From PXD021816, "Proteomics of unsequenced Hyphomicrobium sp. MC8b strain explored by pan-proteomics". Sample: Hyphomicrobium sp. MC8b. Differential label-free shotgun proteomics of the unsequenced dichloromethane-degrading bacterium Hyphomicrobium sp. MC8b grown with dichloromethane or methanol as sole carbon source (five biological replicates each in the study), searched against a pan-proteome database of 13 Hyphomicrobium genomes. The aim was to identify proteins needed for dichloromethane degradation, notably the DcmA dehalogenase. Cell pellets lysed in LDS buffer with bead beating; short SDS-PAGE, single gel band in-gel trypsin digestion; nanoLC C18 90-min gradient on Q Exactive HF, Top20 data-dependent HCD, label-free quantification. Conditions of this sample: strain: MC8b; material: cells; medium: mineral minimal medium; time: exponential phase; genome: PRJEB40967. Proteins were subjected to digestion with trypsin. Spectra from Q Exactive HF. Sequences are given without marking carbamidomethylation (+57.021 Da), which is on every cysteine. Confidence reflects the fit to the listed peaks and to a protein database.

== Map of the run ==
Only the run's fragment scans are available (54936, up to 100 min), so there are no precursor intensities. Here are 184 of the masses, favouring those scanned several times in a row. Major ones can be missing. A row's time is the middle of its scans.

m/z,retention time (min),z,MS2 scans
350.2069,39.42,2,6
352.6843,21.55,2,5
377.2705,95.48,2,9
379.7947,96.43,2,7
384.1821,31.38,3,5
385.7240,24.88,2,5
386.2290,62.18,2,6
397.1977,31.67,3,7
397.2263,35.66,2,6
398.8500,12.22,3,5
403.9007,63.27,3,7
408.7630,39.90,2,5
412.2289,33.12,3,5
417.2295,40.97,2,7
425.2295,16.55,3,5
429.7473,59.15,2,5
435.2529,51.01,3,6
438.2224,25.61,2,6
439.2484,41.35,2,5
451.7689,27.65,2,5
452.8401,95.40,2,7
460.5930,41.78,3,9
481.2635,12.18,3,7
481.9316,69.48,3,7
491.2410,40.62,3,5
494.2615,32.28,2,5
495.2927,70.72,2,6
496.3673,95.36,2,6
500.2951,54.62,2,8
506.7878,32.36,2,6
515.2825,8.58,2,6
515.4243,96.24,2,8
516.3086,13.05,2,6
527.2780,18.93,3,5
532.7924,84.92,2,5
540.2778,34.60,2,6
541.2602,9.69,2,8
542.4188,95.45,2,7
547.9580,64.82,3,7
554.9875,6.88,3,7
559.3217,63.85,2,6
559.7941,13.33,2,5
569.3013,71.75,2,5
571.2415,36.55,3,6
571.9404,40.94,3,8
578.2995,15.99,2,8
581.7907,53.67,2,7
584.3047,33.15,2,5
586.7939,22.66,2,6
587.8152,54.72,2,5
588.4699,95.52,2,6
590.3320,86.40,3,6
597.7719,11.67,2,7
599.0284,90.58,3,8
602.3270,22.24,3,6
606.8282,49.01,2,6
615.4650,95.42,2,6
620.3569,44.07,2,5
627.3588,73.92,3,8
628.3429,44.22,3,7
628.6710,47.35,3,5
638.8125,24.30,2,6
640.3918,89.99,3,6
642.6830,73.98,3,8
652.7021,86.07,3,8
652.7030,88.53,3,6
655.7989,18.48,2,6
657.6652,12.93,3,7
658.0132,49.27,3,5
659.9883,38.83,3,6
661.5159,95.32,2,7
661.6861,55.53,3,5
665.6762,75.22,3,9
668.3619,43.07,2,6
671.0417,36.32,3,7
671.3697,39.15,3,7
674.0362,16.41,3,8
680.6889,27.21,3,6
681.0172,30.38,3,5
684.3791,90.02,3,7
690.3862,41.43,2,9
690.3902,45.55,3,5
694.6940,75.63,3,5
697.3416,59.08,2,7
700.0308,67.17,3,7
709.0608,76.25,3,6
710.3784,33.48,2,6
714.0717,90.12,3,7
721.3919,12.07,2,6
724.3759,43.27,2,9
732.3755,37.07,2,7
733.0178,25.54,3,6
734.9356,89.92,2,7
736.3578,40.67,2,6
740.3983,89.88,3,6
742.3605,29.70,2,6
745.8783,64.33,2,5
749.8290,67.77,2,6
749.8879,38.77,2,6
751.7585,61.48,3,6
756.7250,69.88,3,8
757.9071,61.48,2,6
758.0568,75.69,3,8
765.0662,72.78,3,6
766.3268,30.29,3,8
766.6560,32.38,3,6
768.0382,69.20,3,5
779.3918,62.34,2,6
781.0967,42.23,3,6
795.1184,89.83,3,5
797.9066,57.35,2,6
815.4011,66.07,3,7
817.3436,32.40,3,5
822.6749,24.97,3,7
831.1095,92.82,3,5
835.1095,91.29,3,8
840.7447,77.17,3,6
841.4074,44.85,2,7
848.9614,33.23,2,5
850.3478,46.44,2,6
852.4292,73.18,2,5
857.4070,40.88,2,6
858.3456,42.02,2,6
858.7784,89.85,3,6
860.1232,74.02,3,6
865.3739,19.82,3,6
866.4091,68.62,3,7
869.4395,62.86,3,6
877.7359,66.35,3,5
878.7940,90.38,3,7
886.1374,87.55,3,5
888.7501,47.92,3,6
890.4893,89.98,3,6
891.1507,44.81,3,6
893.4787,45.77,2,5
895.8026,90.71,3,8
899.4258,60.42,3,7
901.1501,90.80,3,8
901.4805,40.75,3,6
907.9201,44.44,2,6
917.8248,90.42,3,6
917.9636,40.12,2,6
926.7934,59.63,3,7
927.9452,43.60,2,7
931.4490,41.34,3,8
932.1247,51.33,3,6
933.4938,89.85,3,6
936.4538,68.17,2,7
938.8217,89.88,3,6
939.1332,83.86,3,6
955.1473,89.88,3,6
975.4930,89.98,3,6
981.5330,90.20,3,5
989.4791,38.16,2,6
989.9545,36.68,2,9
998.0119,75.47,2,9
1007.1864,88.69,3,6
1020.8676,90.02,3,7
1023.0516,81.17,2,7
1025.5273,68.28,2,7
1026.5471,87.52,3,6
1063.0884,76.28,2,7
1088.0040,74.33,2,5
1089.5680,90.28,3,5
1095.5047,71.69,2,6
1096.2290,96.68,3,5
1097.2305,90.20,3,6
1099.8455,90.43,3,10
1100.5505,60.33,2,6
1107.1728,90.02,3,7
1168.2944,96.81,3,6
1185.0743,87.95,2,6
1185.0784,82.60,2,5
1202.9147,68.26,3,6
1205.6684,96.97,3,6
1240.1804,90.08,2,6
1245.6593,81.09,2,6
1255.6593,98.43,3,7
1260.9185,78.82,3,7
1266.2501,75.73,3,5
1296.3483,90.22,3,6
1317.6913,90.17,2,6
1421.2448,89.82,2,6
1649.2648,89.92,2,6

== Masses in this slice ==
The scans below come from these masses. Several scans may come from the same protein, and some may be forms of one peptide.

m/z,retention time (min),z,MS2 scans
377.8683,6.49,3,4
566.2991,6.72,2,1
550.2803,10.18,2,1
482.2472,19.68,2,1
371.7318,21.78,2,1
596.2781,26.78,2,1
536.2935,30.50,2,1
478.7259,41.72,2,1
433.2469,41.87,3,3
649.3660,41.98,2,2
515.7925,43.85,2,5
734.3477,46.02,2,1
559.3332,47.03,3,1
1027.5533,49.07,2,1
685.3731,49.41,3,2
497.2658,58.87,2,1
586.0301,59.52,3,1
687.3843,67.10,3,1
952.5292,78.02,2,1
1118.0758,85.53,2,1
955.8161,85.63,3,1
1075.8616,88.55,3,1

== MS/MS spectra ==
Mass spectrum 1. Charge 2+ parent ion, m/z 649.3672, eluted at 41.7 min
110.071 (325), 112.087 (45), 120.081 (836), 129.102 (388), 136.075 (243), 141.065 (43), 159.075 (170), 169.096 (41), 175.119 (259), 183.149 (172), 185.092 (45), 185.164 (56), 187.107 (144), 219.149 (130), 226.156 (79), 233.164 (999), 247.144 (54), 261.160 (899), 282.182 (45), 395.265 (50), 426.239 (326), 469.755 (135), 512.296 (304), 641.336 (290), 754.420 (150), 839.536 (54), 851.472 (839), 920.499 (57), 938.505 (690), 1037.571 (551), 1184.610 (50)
Putative peptide: IFVSPIEHTVR (high)
Assigned peaks: immonium H = 110.071; immonium R-NH3 = 112.087; immonium F = 120.081; int VS-H2O = 169.096; y1 = 175.119; int SP = 185.092; int VS = 187.107; int FV-CO = 219.149; a2 = 233.164; int FV = 247.144; b2 = 261.160; y7++ = 426.239; y8++ = 469.755; y4 = 512.296; y5 = 641.336; y6 = 754.420; y7 = 851.472; y8-H2O = 920.499; y8 = 938.505; y9 = 1037.571

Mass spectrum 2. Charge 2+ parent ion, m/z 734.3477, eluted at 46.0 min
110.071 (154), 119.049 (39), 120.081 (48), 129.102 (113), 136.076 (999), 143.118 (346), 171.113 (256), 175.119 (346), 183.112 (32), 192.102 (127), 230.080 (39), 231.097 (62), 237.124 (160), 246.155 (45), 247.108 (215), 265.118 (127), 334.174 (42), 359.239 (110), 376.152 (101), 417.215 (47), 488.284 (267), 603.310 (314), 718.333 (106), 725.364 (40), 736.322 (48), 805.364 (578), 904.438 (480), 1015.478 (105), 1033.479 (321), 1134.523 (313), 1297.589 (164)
Putative peptide: AVYTEVSDDELAR (fairly high)
Assigned peaks: immonium Y = 136.076; a2 = 143.118; b2 = 171.113; y1 = 175.119; int TE = 231.097; int YT-CO = 237.124; y2 = 246.155; int YT-H2O = 247.108; int YT = 265.118; b3 = 334.174; y3 = 359.239; b4-H2O = 417.215; y4 = 488.284; y5 = 603.310; y6 = 718.333; y7 = 805.364; y8 = 904.438; y9-H2O = 1015.478; y9 = 1033.479; y10 = 1134.523; y11 = 1297.589

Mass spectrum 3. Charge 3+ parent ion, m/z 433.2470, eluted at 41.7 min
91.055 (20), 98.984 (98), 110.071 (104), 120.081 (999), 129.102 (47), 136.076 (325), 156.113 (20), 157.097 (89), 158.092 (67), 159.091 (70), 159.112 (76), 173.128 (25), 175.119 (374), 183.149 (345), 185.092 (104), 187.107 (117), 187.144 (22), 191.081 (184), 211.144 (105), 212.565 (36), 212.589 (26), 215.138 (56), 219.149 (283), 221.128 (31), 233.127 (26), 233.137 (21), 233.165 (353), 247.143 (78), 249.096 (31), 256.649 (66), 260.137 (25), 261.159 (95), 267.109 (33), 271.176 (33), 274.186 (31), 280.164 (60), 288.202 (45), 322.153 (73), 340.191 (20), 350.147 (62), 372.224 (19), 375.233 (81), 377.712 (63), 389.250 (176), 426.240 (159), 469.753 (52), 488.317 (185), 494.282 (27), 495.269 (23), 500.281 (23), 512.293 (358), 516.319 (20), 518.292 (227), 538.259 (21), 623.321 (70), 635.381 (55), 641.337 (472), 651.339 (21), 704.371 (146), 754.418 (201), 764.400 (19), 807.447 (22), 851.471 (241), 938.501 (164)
The same neutral mass as scan 1, at another charge and at about the same time. Recurring here: scan 1's y1, y4, y5, y6, y7, y7++, y8 and y8++.
Putative peptide: IFVSPIEHTVR (high)
Assigned peaks: immonium H = 110.071; immonium F = 120.081; int SP-CO = 157.097; y1-NH3 = 158.092; int VS-CO = 159.112; y1 = 175.119; int PI-CO = 183.149; int SP = 185.092; int VS = 187.107; int PI = 211.144; int FV-CO = 219.149; a2 = 233.165; int FV = 247.143; int EH-H2O = 249.096; y4++ = 256.649; b2 = 261.159; int EH = 267.109; y2 = 274.186; y3 = 375.233; y6++ = 377.712; y7++ = 426.240; y8++ = 469.753; y4-H2O = 494.282; y4-NH3 = 495.269; y4 = 512.293; y5-H2O = 623.321; y5 = 641.337; y6 = 754.418; y7 = 851.471; y8 = 938.501

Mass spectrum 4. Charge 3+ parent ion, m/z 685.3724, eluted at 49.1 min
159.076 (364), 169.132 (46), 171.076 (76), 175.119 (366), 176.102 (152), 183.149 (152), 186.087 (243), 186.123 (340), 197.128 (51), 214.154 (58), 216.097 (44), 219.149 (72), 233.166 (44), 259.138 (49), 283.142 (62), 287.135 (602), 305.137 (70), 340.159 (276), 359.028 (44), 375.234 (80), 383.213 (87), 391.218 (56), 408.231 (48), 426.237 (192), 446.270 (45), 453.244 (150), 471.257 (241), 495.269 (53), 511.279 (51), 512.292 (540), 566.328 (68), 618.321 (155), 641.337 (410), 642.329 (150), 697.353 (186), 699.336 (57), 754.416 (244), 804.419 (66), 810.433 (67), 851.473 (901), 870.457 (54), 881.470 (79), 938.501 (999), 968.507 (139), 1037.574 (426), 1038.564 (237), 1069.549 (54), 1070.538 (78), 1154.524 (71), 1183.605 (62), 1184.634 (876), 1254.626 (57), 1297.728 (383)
Compared with scan 1, the neutral mass is about 756.38 Da heavier. Recurring here: that scan's y1, y4, y5, y6, y7, y7++, y8 and y9.
Putative peptide: TGQIGDGKIFVSPIEHTVR (high)
Assigned peaks: b2 = 159.076; y1 = 175.119; int GQ = 186.087; int GK = 186.123; a3 = 259.138; b3 = 287.135; y3 = 375.234; y7++ = 426.237; y4-NH3 = 495.269; y4 = 512.292; y5 = 641.337; b13-NH3++ = 642.329; y6 = 754.416; y7 = 851.473; b9 = 870.457; y8 = 938.501; y18-NH3++ = 968.507; y9 = 1037.574; y10 = 1184.634; y11 = 1297.728

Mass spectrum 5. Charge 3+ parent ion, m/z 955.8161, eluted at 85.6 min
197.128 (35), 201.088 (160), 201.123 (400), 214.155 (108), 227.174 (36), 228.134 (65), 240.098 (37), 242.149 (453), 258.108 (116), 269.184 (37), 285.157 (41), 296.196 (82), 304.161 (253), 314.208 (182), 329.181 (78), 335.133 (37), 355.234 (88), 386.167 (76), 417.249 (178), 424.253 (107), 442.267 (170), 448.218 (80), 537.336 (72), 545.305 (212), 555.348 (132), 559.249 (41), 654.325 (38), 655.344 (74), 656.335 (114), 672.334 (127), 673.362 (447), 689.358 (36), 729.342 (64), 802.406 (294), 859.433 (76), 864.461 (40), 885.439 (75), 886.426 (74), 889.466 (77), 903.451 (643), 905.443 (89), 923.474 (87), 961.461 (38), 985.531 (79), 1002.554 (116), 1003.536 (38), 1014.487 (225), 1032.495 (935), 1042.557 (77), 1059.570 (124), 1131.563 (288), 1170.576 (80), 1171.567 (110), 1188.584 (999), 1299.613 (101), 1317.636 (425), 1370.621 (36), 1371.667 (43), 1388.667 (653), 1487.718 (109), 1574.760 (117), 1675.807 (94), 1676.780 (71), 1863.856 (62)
Putative peptide: no peptide assigned

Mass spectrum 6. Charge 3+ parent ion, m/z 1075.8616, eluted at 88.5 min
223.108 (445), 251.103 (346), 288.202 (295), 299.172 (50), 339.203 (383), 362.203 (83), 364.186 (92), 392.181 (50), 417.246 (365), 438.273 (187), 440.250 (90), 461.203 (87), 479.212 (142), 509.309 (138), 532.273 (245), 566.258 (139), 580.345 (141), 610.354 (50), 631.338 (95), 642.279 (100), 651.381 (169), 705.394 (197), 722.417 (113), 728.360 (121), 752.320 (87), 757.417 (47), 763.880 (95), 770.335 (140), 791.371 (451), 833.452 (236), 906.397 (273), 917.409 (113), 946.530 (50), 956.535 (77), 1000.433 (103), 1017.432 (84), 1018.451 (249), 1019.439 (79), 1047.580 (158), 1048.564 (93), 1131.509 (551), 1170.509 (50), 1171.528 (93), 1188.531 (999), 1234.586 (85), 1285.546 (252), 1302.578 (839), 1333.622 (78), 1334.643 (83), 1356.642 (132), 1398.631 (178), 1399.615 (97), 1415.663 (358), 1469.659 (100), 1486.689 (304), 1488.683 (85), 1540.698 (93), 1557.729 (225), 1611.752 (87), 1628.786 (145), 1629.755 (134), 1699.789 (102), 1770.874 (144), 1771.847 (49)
Putative peptide: SYLDYGAFTPIQVAAAAALNGPQDCVDEIR (fairly high)
Assigned peaks: a2 = 223.108; b2 = 251.103; y2 = 288.202; int QVA = 299.172; int PIQ = 339.203; b3 = 364.186; int YLD = 392.181; y3 = 417.246; int PIQV = 438.273; int TPIQ = 440.250; b4-H2O = 461.203; b4 = 479.212; int PIQVA = 509.309; y4 = 532.273; y9++ = 566.258; int PIQVAA = 580.345; y5 = 631.338; b5 = 642.279; b7-H2O = 752.320; b7 = 770.335; y6 = 791.371; y7 = 906.397; b8 = 917.409; b9-H2O = 1000.433; y8-NH3 = 1017.432; b9 = 1018.451; y9 = 1131.509; y10-H2O = 1170.509; y10 = 1188.531; y11-NH3 = 1285.546; y11 = 1302.578; b12 = 1356.642; y12-NH3 = 1398.631; y12 = 1415.663; y13-NH3 = 1469.659; y13 = 1486.689; y14-NH3 = 1540.698; y14 = 1557.729; y15-NH3 = 1611.752; y15 = 1628.786; y16 = 1699.789

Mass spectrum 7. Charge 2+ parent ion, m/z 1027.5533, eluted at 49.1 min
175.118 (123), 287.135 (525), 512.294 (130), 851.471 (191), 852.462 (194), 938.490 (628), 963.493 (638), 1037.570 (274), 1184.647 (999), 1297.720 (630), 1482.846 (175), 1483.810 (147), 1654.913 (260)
Same neutral mass as scan 4, in a different charge state and at about the same time. The peaks in common include scan 4's b3, y1, y4, y7, y8, y9, y10 and y11.
Putative peptide: TGQIGDGKIFVSPIEHTVR (high)
Assigned peaks: y1 = 175.118; b3 = 287.135; y4 = 512.294; y7 = 851.471; b9-H2O = 852.462; y8 = 938.490; y9 = 1037.570; y10 = 1184.647; y11 = 1297.720; y13 = 1482.846; y15 = 1654.913

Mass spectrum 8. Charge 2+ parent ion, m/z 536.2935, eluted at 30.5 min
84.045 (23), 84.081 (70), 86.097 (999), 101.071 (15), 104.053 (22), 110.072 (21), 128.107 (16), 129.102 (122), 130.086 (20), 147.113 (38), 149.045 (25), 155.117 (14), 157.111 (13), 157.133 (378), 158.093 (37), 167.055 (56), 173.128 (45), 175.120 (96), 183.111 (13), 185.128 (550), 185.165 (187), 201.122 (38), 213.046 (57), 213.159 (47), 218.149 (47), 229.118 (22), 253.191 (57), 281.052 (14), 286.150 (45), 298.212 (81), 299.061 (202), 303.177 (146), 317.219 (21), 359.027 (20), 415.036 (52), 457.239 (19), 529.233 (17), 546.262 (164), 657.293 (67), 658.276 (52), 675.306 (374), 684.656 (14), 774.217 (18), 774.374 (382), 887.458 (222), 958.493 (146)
Putative peptide: IALVENEQR (high)
Assigned peaks: immonium E-H2O = 84.045; immonium L/I = 86.097; immonium Q = 101.071; a2 = 157.133; y1-NH3 = 158.093; y1 = 175.120; b2 = 185.128; int LV-CO = 185.165; int VE-CO = 201.122; int LV = 213.159; int VE = 229.118; y2-NH3 = 286.150; b3 = 298.212; y2 = 303.177; y4-NH3 = 529.233; y4 = 546.262; y5-H2O = 657.293; y5-NH3 = 658.276; y5 = 675.306; y6 = 774.374; y7 = 887.458; y8 = 958.493

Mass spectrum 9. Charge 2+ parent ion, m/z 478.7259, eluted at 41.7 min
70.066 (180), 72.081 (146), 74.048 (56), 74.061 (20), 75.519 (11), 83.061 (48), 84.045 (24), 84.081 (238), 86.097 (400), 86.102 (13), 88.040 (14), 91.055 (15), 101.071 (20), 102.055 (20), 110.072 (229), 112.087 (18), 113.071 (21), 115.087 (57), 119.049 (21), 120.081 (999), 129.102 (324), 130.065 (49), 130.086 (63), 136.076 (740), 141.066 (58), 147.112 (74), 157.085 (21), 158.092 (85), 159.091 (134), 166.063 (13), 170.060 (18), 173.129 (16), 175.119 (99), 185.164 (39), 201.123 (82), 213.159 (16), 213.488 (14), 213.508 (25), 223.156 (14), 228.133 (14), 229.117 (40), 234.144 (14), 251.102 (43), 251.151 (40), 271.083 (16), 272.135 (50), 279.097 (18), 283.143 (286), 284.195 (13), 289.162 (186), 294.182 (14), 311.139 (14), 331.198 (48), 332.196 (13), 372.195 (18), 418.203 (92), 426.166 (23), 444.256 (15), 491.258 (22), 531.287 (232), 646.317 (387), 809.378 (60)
Putative peptide: FYDLEGGR (high)
Assigned peaks: immonium E-H2O = 84.045; immonium L/I = 86.097; immonium D = 88.040; immonium E = 102.055; immonium R-NH3 = 112.087; immonium F = 120.081; immonium Y = 136.076; y1-NH3 = 158.092; y1 = 175.119; int DL-CO = 201.123; int DL = 229.117; int YD-CO = 251.102; y3-NH3 = 272.135; int YD = 279.097; a2 = 283.143; y3 = 289.162; b2 = 311.139; y4 = 418.203; b3 = 426.166; y5 = 531.287; y6 = 646.317; y7 = 809.378

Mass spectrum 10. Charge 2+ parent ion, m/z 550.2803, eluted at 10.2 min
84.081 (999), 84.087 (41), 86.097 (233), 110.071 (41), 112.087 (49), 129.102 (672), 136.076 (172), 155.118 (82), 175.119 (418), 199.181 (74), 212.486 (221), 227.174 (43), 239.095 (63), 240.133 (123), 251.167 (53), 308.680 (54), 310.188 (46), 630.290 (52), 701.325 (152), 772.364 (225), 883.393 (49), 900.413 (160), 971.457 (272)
Putative peptide: KAQAAYYER (high)
Assigned peaks: immonium K-NH3 = 84.081; immonium R-NH3 = 112.087; immonium Y = 136.076; y1 = 175.119; b3-H2O = 310.188; y4 = 630.290; y5 = 701.325; y6 = 772.364; y7-NH3 = 883.393; y7 = 900.413; y8 = 971.457

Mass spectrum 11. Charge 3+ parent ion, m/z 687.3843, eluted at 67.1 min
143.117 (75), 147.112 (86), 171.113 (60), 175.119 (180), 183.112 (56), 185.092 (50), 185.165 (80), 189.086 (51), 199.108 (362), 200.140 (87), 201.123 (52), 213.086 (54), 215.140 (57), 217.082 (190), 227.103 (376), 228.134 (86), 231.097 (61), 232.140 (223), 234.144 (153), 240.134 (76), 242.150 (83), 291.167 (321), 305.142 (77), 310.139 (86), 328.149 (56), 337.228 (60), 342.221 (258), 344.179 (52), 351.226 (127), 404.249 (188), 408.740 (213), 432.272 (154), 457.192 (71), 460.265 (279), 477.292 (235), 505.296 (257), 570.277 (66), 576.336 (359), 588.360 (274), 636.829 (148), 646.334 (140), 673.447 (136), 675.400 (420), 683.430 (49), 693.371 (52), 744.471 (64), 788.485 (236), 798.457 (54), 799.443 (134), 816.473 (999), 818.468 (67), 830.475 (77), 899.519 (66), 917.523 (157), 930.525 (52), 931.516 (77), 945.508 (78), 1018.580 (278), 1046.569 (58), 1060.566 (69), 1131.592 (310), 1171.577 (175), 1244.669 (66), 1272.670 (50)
Putative peptide: RFGVKLDPETEIVATLGSK (high)
Assigned peaks: int VA-CO = 143.117; y1 = 147.112; int VA = 171.113; int DP-CO = 185.092; int PE-CO = 199.108; int DP = 213.086; int TL = 215.140; int PE = 227.103; int ET = 231.097; y2 = 234.144; y3 = 291.167; int PET-H2O = 310.139; int PET = 328.149; b6-H2O++ = 342.221; int TEI = 344.179; b6++ = 351.226; y4 = 404.249; b7++ = 408.740; a4 = 432.272; int PETE = 457.192; b4 = 460.265; y5 = 505.296; int PETEI = 570.277; y6 = 576.336; b5 = 588.360; b11++ = 636.829; y7 = 675.400; b6-H2O = 683.430; b12++ = 693.371; y8 = 788.485; b7-H2O = 798.457; b7-NH3 = 799.443; b7 = 816.473; y9-H2O = 899.519; y9 = 917.523; y10 = 1018.580; y12 = 1244.669; b11 = 1272.670

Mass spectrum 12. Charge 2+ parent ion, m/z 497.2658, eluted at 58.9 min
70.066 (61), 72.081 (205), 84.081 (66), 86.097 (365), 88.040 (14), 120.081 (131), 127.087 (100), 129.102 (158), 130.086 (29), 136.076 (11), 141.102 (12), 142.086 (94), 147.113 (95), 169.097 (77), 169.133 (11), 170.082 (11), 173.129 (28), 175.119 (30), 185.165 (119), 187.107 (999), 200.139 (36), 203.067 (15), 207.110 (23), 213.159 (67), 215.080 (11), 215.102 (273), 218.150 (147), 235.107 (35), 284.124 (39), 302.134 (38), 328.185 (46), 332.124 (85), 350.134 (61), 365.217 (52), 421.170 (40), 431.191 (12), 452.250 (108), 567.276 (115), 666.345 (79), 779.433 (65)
Putative peptide: DVLVESFGK (medium)
Assigned peaks: immonium V = 72.081; immonium K-NH3 = 84.081; immonium L/I = 86.097; a1 = 88.040; immonium F = 120.081; y1-H2O = 129.102; y1-NH3 = 130.086; y1 = 147.113; int VL-CO = 185.165; a2 = 187.107; int SF-CO = 207.110; int VL = 213.159; b2 = 215.102; int SF = 235.107; b3 = 328.185; int ESFG = 421.170; y5 = 567.276; y6 = 666.345; y7 = 779.433

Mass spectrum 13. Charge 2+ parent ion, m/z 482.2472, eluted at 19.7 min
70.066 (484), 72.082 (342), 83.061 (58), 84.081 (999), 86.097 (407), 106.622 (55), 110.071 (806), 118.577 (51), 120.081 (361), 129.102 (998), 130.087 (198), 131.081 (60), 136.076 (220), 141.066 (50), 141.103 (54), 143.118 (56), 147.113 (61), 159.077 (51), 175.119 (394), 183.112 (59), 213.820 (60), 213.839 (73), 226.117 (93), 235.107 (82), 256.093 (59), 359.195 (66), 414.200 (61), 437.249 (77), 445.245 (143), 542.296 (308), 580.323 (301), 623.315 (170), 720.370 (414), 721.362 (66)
Putative peptide: KDPADYVR (high)
Assigned peaks: immonium P = 70.066; immonium V = 72.082; immonium K-NH3 = 84.081; immonium Y = 136.076; y1 = 175.119; b2-H2O = 226.117; y3 = 437.249; y5 = 623.315; y6 = 720.370

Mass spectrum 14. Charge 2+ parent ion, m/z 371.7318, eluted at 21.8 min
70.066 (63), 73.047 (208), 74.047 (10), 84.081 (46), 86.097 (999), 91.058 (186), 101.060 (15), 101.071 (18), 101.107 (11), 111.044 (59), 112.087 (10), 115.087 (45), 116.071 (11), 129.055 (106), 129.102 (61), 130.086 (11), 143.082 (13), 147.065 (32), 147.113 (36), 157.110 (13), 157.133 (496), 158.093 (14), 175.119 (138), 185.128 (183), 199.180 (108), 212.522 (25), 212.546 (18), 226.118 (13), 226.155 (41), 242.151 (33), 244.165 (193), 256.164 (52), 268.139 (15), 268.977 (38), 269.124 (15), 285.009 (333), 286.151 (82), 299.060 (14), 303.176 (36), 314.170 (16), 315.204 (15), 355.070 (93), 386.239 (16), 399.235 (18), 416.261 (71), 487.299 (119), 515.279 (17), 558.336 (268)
Putative peptide: ALAAIQR (medium); else AIAAIQR (very low)
I/L variants: identical fragment masses.
Assigned peaks for the leading candidate: immonium L/I = 86.097; immonium Q = 101.071; immonium R-NH3 = 112.087; int AA-CO = 115.087; int AA = 143.082; a2 = 157.133; y1-NH3 = 158.093; y1 = 175.119; b2 = 185.128; int IQ = 242.151; b3 = 256.164; y2-NH3 = 286.151; y2 = 303.176; y3-NH3 = 399.235; y3 = 416.261; y4 = 487.299; y5 = 558.336

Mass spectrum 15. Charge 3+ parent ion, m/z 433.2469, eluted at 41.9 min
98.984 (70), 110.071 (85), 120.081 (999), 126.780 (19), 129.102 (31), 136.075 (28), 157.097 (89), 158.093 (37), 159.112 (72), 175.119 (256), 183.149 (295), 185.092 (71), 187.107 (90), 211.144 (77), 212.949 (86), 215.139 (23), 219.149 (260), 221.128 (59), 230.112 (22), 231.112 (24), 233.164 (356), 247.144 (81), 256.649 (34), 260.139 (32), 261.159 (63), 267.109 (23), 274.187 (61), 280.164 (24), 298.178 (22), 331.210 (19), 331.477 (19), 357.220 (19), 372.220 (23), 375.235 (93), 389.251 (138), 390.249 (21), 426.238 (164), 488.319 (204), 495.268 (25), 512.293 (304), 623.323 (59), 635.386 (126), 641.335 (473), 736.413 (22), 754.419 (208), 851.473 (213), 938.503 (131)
Same precursor as scan 3 and at about the same time. Recurring here: scan 3's y3, y4, y4++, y5, y6, y7, y7++ and y8.
Putative peptide: IFVSPIEHTVR (high)
Assigned peaks: immonium H = 110.071; immonium F = 120.081; int SP-CO = 157.097; y1-NH3 = 158.093; int VS-CO = 159.112; y1 = 175.119; int PI-CO = 183.149; int SP = 185.092; int VS = 187.107; int PI = 211.144; int FV-CO = 219.149; a2 = 233.164; int FV = 247.144; y4++ = 256.649; b2 = 261.159; int EH = 267.109; y2 = 274.187; int SPI-H2O = 280.164; int SPI = 298.178; y3-H2O = 357.220; y3 = 375.235; y7++ = 426.238; y4-NH3 = 495.268; y4 = 512.293; y5-H2O = 623.323; y5 = 641.335; y6-H2O = 736.413; y6 = 754.419; y7 = 851.473; y8 = 938.503

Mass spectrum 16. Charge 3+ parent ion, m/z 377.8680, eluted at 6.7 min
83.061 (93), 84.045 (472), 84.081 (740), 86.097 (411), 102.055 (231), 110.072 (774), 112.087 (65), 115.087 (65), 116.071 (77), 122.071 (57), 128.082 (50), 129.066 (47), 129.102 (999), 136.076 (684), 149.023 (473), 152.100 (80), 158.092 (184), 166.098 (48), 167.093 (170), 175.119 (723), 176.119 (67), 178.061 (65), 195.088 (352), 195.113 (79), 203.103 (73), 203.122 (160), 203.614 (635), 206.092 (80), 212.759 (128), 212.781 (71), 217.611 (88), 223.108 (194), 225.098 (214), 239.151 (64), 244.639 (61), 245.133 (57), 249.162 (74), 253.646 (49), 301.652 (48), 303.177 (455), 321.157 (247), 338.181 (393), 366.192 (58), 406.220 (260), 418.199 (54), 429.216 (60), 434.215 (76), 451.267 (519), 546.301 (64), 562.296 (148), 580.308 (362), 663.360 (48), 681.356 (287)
Putative peptide: QKGHTEIYR (medium); else QKGHTELYR (very low)
I/L variants: identical fragment masses.
Assigned peaks for the leading candidate: immonium E-H2O = 84.045; immonium K-NH3 = 84.081; immonium L/I = 86.097; immonium E = 102.055; immonium H = 110.072; immonium R-NH3 = 112.087; immonium Y = 136.076; y1-NH3 = 158.092; int GH-CO = 167.093; y1 = 175.119; int GH = 195.088; b4-NH3++ = 217.611; b2-H2O = 239.151; y2-NH3 = 321.157; y2 = 338.181; y7-H2O++ = 429.216; b4-NH3 = 434.215; y3 = 451.267; y4-H2O = 562.296; y4 = 580.308; y5 = 681.356

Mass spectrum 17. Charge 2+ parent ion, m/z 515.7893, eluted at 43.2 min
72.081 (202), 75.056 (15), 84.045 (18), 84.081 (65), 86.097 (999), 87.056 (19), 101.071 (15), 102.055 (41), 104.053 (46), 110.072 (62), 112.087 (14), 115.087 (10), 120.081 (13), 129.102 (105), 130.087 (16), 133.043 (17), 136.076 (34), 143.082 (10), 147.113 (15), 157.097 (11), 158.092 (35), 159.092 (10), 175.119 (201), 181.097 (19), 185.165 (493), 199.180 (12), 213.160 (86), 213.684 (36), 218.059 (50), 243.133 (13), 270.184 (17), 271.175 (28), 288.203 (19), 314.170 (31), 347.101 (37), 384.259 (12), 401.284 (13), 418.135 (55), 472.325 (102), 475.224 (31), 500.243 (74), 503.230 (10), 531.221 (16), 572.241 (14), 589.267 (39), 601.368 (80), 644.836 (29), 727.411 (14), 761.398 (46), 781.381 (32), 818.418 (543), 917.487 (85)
Putative peptide: IVGCEALIR (high)
Assigned peaks: immonium V = 72.081; immonium E-H2O = 84.045; immonium L/I = 86.097; immonium E = 102.055; immonium R-NH3 = 112.087; int VG-CO = 129.102; immonium C(cam) = 133.043; int VG = 157.097; y1-NH3 = 158.092; y1 = 175.119; a2 = 185.165; b2 = 213.160; int GC = 218.059; b3 = 270.184; y2-NH3 = 271.175; y2 = 288.203; int EAL = 314.170; int GCE = 347.101; y3-NH3 = 384.259; y3 = 401.284; y4 = 472.325; y5 = 601.368; y6 = 761.398; y7 = 818.418; y8 = 917.487

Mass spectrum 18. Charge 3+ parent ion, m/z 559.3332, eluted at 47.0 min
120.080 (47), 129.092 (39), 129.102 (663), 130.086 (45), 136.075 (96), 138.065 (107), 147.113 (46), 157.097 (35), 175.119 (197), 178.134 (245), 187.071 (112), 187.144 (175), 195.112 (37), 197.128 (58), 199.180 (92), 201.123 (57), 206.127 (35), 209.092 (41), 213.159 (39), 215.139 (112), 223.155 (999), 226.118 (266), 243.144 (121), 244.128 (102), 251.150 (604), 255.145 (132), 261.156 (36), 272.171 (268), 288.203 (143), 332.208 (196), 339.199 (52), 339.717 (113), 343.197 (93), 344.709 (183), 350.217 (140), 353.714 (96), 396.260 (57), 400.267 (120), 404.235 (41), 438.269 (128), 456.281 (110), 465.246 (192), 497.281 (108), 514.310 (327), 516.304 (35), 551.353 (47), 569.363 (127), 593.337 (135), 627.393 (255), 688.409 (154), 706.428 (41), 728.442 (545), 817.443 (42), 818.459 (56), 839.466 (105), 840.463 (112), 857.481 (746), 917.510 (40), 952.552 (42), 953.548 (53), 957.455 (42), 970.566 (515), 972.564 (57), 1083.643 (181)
Putative peptide: HIVDKLIETINKPR (high)
Assigned peaks: y1 = 175.119; int TI-CO = 187.144; int TI-H2O = 197.128; int IV = 213.159; int TI = 215.139; a2 = 223.155; int NK = 243.144; int DK = 244.128; b2 = 251.150; y2-NH3 = 255.145; y2 = 272.171; b3-H2O = 332.208; int VDK = 343.197; b6-H2O++ = 344.709; b3 = 350.217; b6++ = 353.714; y3 = 400.267; int IVDK = 456.281; b4 = 465.246; y4-NH3 = 497.281; y4 = 514.310; b9-H2O++ = 516.304; b5 = 593.337; y5 = 627.393; b6-H2O = 688.409; b6 = 706.428; y6 = 728.442; y7-H2O = 839.466; y7-NH3 = 840.463; y7 = 857.481; y8-H2O = 952.552; y8-NH3 = 953.548; y8 = 970.566; y9 = 1083.643

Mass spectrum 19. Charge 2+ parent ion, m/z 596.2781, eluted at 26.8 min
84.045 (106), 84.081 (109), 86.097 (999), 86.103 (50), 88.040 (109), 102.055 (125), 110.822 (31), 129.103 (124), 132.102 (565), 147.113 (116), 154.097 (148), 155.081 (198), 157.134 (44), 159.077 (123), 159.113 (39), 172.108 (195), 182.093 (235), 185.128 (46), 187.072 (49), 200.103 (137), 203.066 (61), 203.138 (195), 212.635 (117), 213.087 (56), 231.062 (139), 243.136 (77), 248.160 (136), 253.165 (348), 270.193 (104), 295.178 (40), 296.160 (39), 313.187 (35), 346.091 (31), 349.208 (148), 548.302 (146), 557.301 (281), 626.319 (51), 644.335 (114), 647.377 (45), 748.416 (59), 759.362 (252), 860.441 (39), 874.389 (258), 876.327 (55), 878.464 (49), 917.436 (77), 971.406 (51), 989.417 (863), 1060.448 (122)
Putative peptide: IRTGESDDDAL (high)
Assigned peaks: immonium E-H2O = 84.045; immonium L/I = 86.097; immonium D = 88.040; immonium E = 102.055; y1 = 132.102; int TG = 159.077; y2-H2O = 185.128; int GE = 187.072; int SD = 203.066; y2 = 203.138; int DD = 231.062; b2-NH3 = 253.165; b2 = 270.193; b5 = 557.301; b6-H2O = 626.319; b6 = 644.335; b7 = 759.362; b8 = 874.389; b9-H2O = 971.406; b9 = 989.417; b10 = 1060.448
Likely also present: QALETVGAATTK, charge 2, m/z 595.32; its peaks: y1 = 147.113; b2 = 200.103; y2 = 248.160; b3 = 313.187; y3 = 349.208; y6 = 548.302; y8 = 748.416

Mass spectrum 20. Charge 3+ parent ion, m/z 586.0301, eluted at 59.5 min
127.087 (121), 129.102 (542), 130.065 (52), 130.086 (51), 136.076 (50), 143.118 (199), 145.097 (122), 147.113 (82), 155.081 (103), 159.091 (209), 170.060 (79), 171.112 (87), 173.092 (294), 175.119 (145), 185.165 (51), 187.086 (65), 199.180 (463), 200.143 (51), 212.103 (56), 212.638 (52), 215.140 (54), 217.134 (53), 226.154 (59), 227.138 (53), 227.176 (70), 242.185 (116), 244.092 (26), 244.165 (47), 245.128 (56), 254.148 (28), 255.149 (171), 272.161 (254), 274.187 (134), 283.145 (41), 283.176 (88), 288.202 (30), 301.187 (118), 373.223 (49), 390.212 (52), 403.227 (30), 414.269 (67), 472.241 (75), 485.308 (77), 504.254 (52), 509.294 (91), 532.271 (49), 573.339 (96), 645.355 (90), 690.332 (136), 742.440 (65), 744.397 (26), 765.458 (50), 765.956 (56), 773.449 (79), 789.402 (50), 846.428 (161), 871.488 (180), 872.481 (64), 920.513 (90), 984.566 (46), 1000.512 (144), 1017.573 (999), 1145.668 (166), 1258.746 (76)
Putative peptide: LITAVIKPFKLEEVR (high)
Assigned peaks: y1 = 175.119; a2 = 199.180; b2 = 227.176; int TAV-H2O = 254.148; int TAV = 272.161; y2 = 274.187; int KPF = 373.223; y3 = 403.227; y8++ = 509.294; y4 = 532.271; y9++ = 573.339; y5 = 645.355; int PFKLEE = 744.397; y13++ = 765.458; y13++ isotope = 765.956; y6 = 773.449; y7 = 920.513; y8 = 1017.573; y9 = 1145.668; y10 = 1258.746

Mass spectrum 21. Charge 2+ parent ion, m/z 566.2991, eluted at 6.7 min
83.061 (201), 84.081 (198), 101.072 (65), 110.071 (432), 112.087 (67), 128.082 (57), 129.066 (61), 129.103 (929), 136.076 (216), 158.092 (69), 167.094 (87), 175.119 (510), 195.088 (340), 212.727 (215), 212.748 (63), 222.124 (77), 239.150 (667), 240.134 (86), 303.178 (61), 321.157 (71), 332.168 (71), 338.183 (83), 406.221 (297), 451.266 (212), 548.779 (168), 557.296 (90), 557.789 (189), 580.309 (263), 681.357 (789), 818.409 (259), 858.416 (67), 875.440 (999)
Putative peptide: QKGHTEIYR (medium); else QKGHTELYR (very low)
I/L variants: identical fragment masses.
Assigned peaks for the leading candidate: immonium K-NH3 = 84.081; a1 = 101.072; immonium H = 110.071; immonium R-NH3 = 112.087; immonium Y = 136.076; y1-NH3 = 158.092; int GH-CO = 167.094; y1 = 175.119; int GH = 195.088; b2-H2O = 239.150; b2-NH3 = 240.134; y2-NH3 = 321.157; y2 = 338.183; y3 = 451.266; precursor-H2O++ = 557.296; precursor-NH3++ = 557.789; y4 = 580.309; y5 = 681.357; y6 = 818.409; y7-NH3 = 858.416; y7 = 875.440

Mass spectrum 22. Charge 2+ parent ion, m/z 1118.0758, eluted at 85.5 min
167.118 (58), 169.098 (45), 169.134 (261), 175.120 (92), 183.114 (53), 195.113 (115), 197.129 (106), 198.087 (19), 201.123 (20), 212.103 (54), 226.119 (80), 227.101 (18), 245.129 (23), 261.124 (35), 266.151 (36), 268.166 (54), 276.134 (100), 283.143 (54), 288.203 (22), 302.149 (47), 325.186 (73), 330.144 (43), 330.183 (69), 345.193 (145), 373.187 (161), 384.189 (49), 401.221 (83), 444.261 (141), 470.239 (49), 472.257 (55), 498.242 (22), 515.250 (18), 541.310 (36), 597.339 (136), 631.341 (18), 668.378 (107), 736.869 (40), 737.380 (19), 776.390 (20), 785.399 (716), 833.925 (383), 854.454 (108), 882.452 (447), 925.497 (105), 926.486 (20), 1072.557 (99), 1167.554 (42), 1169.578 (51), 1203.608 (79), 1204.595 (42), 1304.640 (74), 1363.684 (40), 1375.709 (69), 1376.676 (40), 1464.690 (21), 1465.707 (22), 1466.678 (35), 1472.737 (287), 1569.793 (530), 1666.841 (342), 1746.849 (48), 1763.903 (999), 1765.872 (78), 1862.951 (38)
Putative peptide: AGFPVPPPPATMFAWAPVPER (high)
Assigned peaks: int PP-CO = 167.118; int PA = 169.098; int PV-CO = 169.134; y1 = 175.120; int PP = 195.113; int PV = 197.129; int PE = 227.101; int FP = 245.129; int PPA = 266.151; int APV = 268.166; b3 = 276.134; int GFP = 302.149; a4 = 345.193; b4 = 373.187; y3-NH3 = 384.189; y3 = 401.221; a5 = 444.261; b5 = 472.257; int PPATM = 498.242; y5 = 597.339; y6 = 668.378; y13++ = 736.869; y14-H2O++ = 776.390; y14++ = 785.399; y15++ = 833.925; y7 = 854.454; y16++ = 882.452; y8 = 925.497; y9 = 1072.557; y10 = 1203.608; y11 = 1304.640; b14-H2O = 1363.684; y12 = 1375.709; y13 = 1472.737; y14 = 1569.793; y15 = 1666.841; y16-NH3 = 1746.849; y16 = 1763.903; y17 = 1862.951

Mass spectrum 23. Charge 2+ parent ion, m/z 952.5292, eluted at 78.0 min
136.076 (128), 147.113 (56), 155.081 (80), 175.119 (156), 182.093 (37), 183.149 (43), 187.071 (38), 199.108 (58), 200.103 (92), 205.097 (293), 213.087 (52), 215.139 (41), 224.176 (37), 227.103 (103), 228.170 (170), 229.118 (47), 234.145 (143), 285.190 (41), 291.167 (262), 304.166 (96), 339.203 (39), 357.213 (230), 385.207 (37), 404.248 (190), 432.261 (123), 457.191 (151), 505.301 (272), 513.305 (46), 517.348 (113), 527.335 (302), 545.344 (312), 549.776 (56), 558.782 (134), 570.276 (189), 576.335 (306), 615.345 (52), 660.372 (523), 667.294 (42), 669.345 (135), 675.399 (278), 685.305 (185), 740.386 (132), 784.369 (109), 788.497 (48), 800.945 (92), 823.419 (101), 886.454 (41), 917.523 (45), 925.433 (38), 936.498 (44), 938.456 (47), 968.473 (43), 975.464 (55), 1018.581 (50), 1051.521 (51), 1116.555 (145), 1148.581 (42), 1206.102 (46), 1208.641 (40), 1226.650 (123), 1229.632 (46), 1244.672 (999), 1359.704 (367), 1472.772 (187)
Compared with scan 11, the neutral mass is about 156.09 Da lighter. Shared peaks include scan 11's y4, y5, y6, y7, y8, y9, y10 and y12. Shifted by that mass, divided by the ion's charge: scan 11's b7 to 660.372 (b6 here), b11++ to 558.782 (b10++ here).
Putative peptide: FGVKLDPETEIVATLGSK (fairly high)
Assigned peaks: y1 = 147.113; int PE-CO = 199.108; b2 = 205.097; int DP = 213.087; int TL = 215.139; int PE = 227.103; int VK = 228.170; int LD = 229.118; y2 = 234.145; int GVK = 285.190; y3 = 291.167; b3 = 304.166; int KLD = 357.213; y4 = 404.248; b4 = 432.261; int PETE = 457.191; y5 = 505.301; a5 = 517.348; b5-H2O = 527.335; b5 = 545.344; b10-H2O++ = 549.776; b10++ = 558.782; int PETEI = 570.276; y6 = 576.335; b6 = 660.372; int PETEIV = 669.345; y7 = 675.399; y8 = 788.497; y15++ = 800.945; y9 = 917.523; y10 = 1018.581; b10 = 1116.555; y12-H2O = 1226.650; b11 = 1229.632; y12 = 1244.672; y13 = 1359.704; y14 = 1472.772

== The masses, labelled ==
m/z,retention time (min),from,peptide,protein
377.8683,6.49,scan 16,QKGHTEIYR (I or L uncertain),Nitrogen regulatory protein P-II (A0A1I7NSQ5)
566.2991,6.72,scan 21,QKGHTEIYR (I or L uncertain),Nitrogen regulatory protein P-II (A0A1I7NSQ5)
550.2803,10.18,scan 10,KAQAAYYER,Aminotransferase (A0A1I7NC95)
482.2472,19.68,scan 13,KDPADYVR,thrB
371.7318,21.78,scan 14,ALAAIQR (I or L uncertain),Nitrogen regulatory protein P-II (A0A1I7NSQ5)
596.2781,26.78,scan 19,IRTGESDDDAL,Nitrogen regulatory protein P-II (A0A1I7NSQ5)
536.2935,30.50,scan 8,IALVENEQR,Aminotransferase (A0A1I7NC95)
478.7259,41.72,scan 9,FYDLEGGR,"ATP-binding cassette, subfamily B, multidrug efflux pump (A0A1I7MYE4)"
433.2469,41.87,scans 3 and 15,IFVSPIEHTVR,Nitrogen regulatory protein P-II (A0A1I7NSQ5)
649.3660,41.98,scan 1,IFVSPIEHTVR,Nitrogen regulatory protein P-II (A0A1I7NSQ5)
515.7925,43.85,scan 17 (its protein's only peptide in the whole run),IVGCEALIR,PAS domain S-box-containing protein/diguanylate cyclase (GGDEF) domain-containing protein (A0A1I7NRE8) (rests on one peptide)
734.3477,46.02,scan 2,AVYTEVSDDELAR,thrB
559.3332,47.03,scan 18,HIVDKLIETINKPR,Aminotransferase (A0A1I7NC95)
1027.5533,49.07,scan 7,TGQIGDGKIFVSPIEHTVR,Nitrogen regulatory protein P-II (A0A1I7NSQ5)
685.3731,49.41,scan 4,TGQIGDGKIFVSPIEHTVR,Nitrogen regulatory protein P-II (A0A1I7NSQ5)
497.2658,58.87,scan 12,DVLVESFGK (uncertain),"Aminotransferase (A0A1I7NC95), if the peptide is right"
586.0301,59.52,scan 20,LITAVIKPFKLEEVR,Nitrogen regulatory protein P-II (A0A1I7NSQ5)
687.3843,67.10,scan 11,RFGVKLDPETEIVATLGSK,Aminotransferase (A0A1I7NC95)
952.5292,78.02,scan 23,FGVKLDPETEIVATLGSK,Aminotransferase (A0A1I7NC95)
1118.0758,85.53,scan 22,AGFPVPPPPATMFAWAPVPER,Aminotransferase (A0A1I7NC95)
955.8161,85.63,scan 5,unassigned,-
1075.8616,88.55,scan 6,SYLDYGAFTPIQVAAAAALNGPQDCVDEIR,a variant or close relative of Aminotransferase (A0A1I7NC95)

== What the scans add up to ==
- Scans 1, 3, 4, 7, 14, 15, 16, 19, 20 and 21: 6 peptides of Nitrogen regulatory protein P-II (SAMN04488557_3300, A0A1I7NSQ5, Hyphomicrobium facile). These scans cover residues 3-17, 39-47, 73-79 and 83-112 of its 112 residues.
- Scans 2 and 13: 2 peptides of Homoserine kinase (thrB, A0A1I7NQC9, Hyphomicrobium facile). These scans cover residues 2-14 and 296-303 of its 323 residues.
- Scans 6, 8, 10, 11, 18, 22 and 23: 7 peptides of Aminotransferase (SAMN04488557_1553, A0A1I7NC95, Hyphomicrobium facile) or of its close relatives. Scan 12 may belong here too.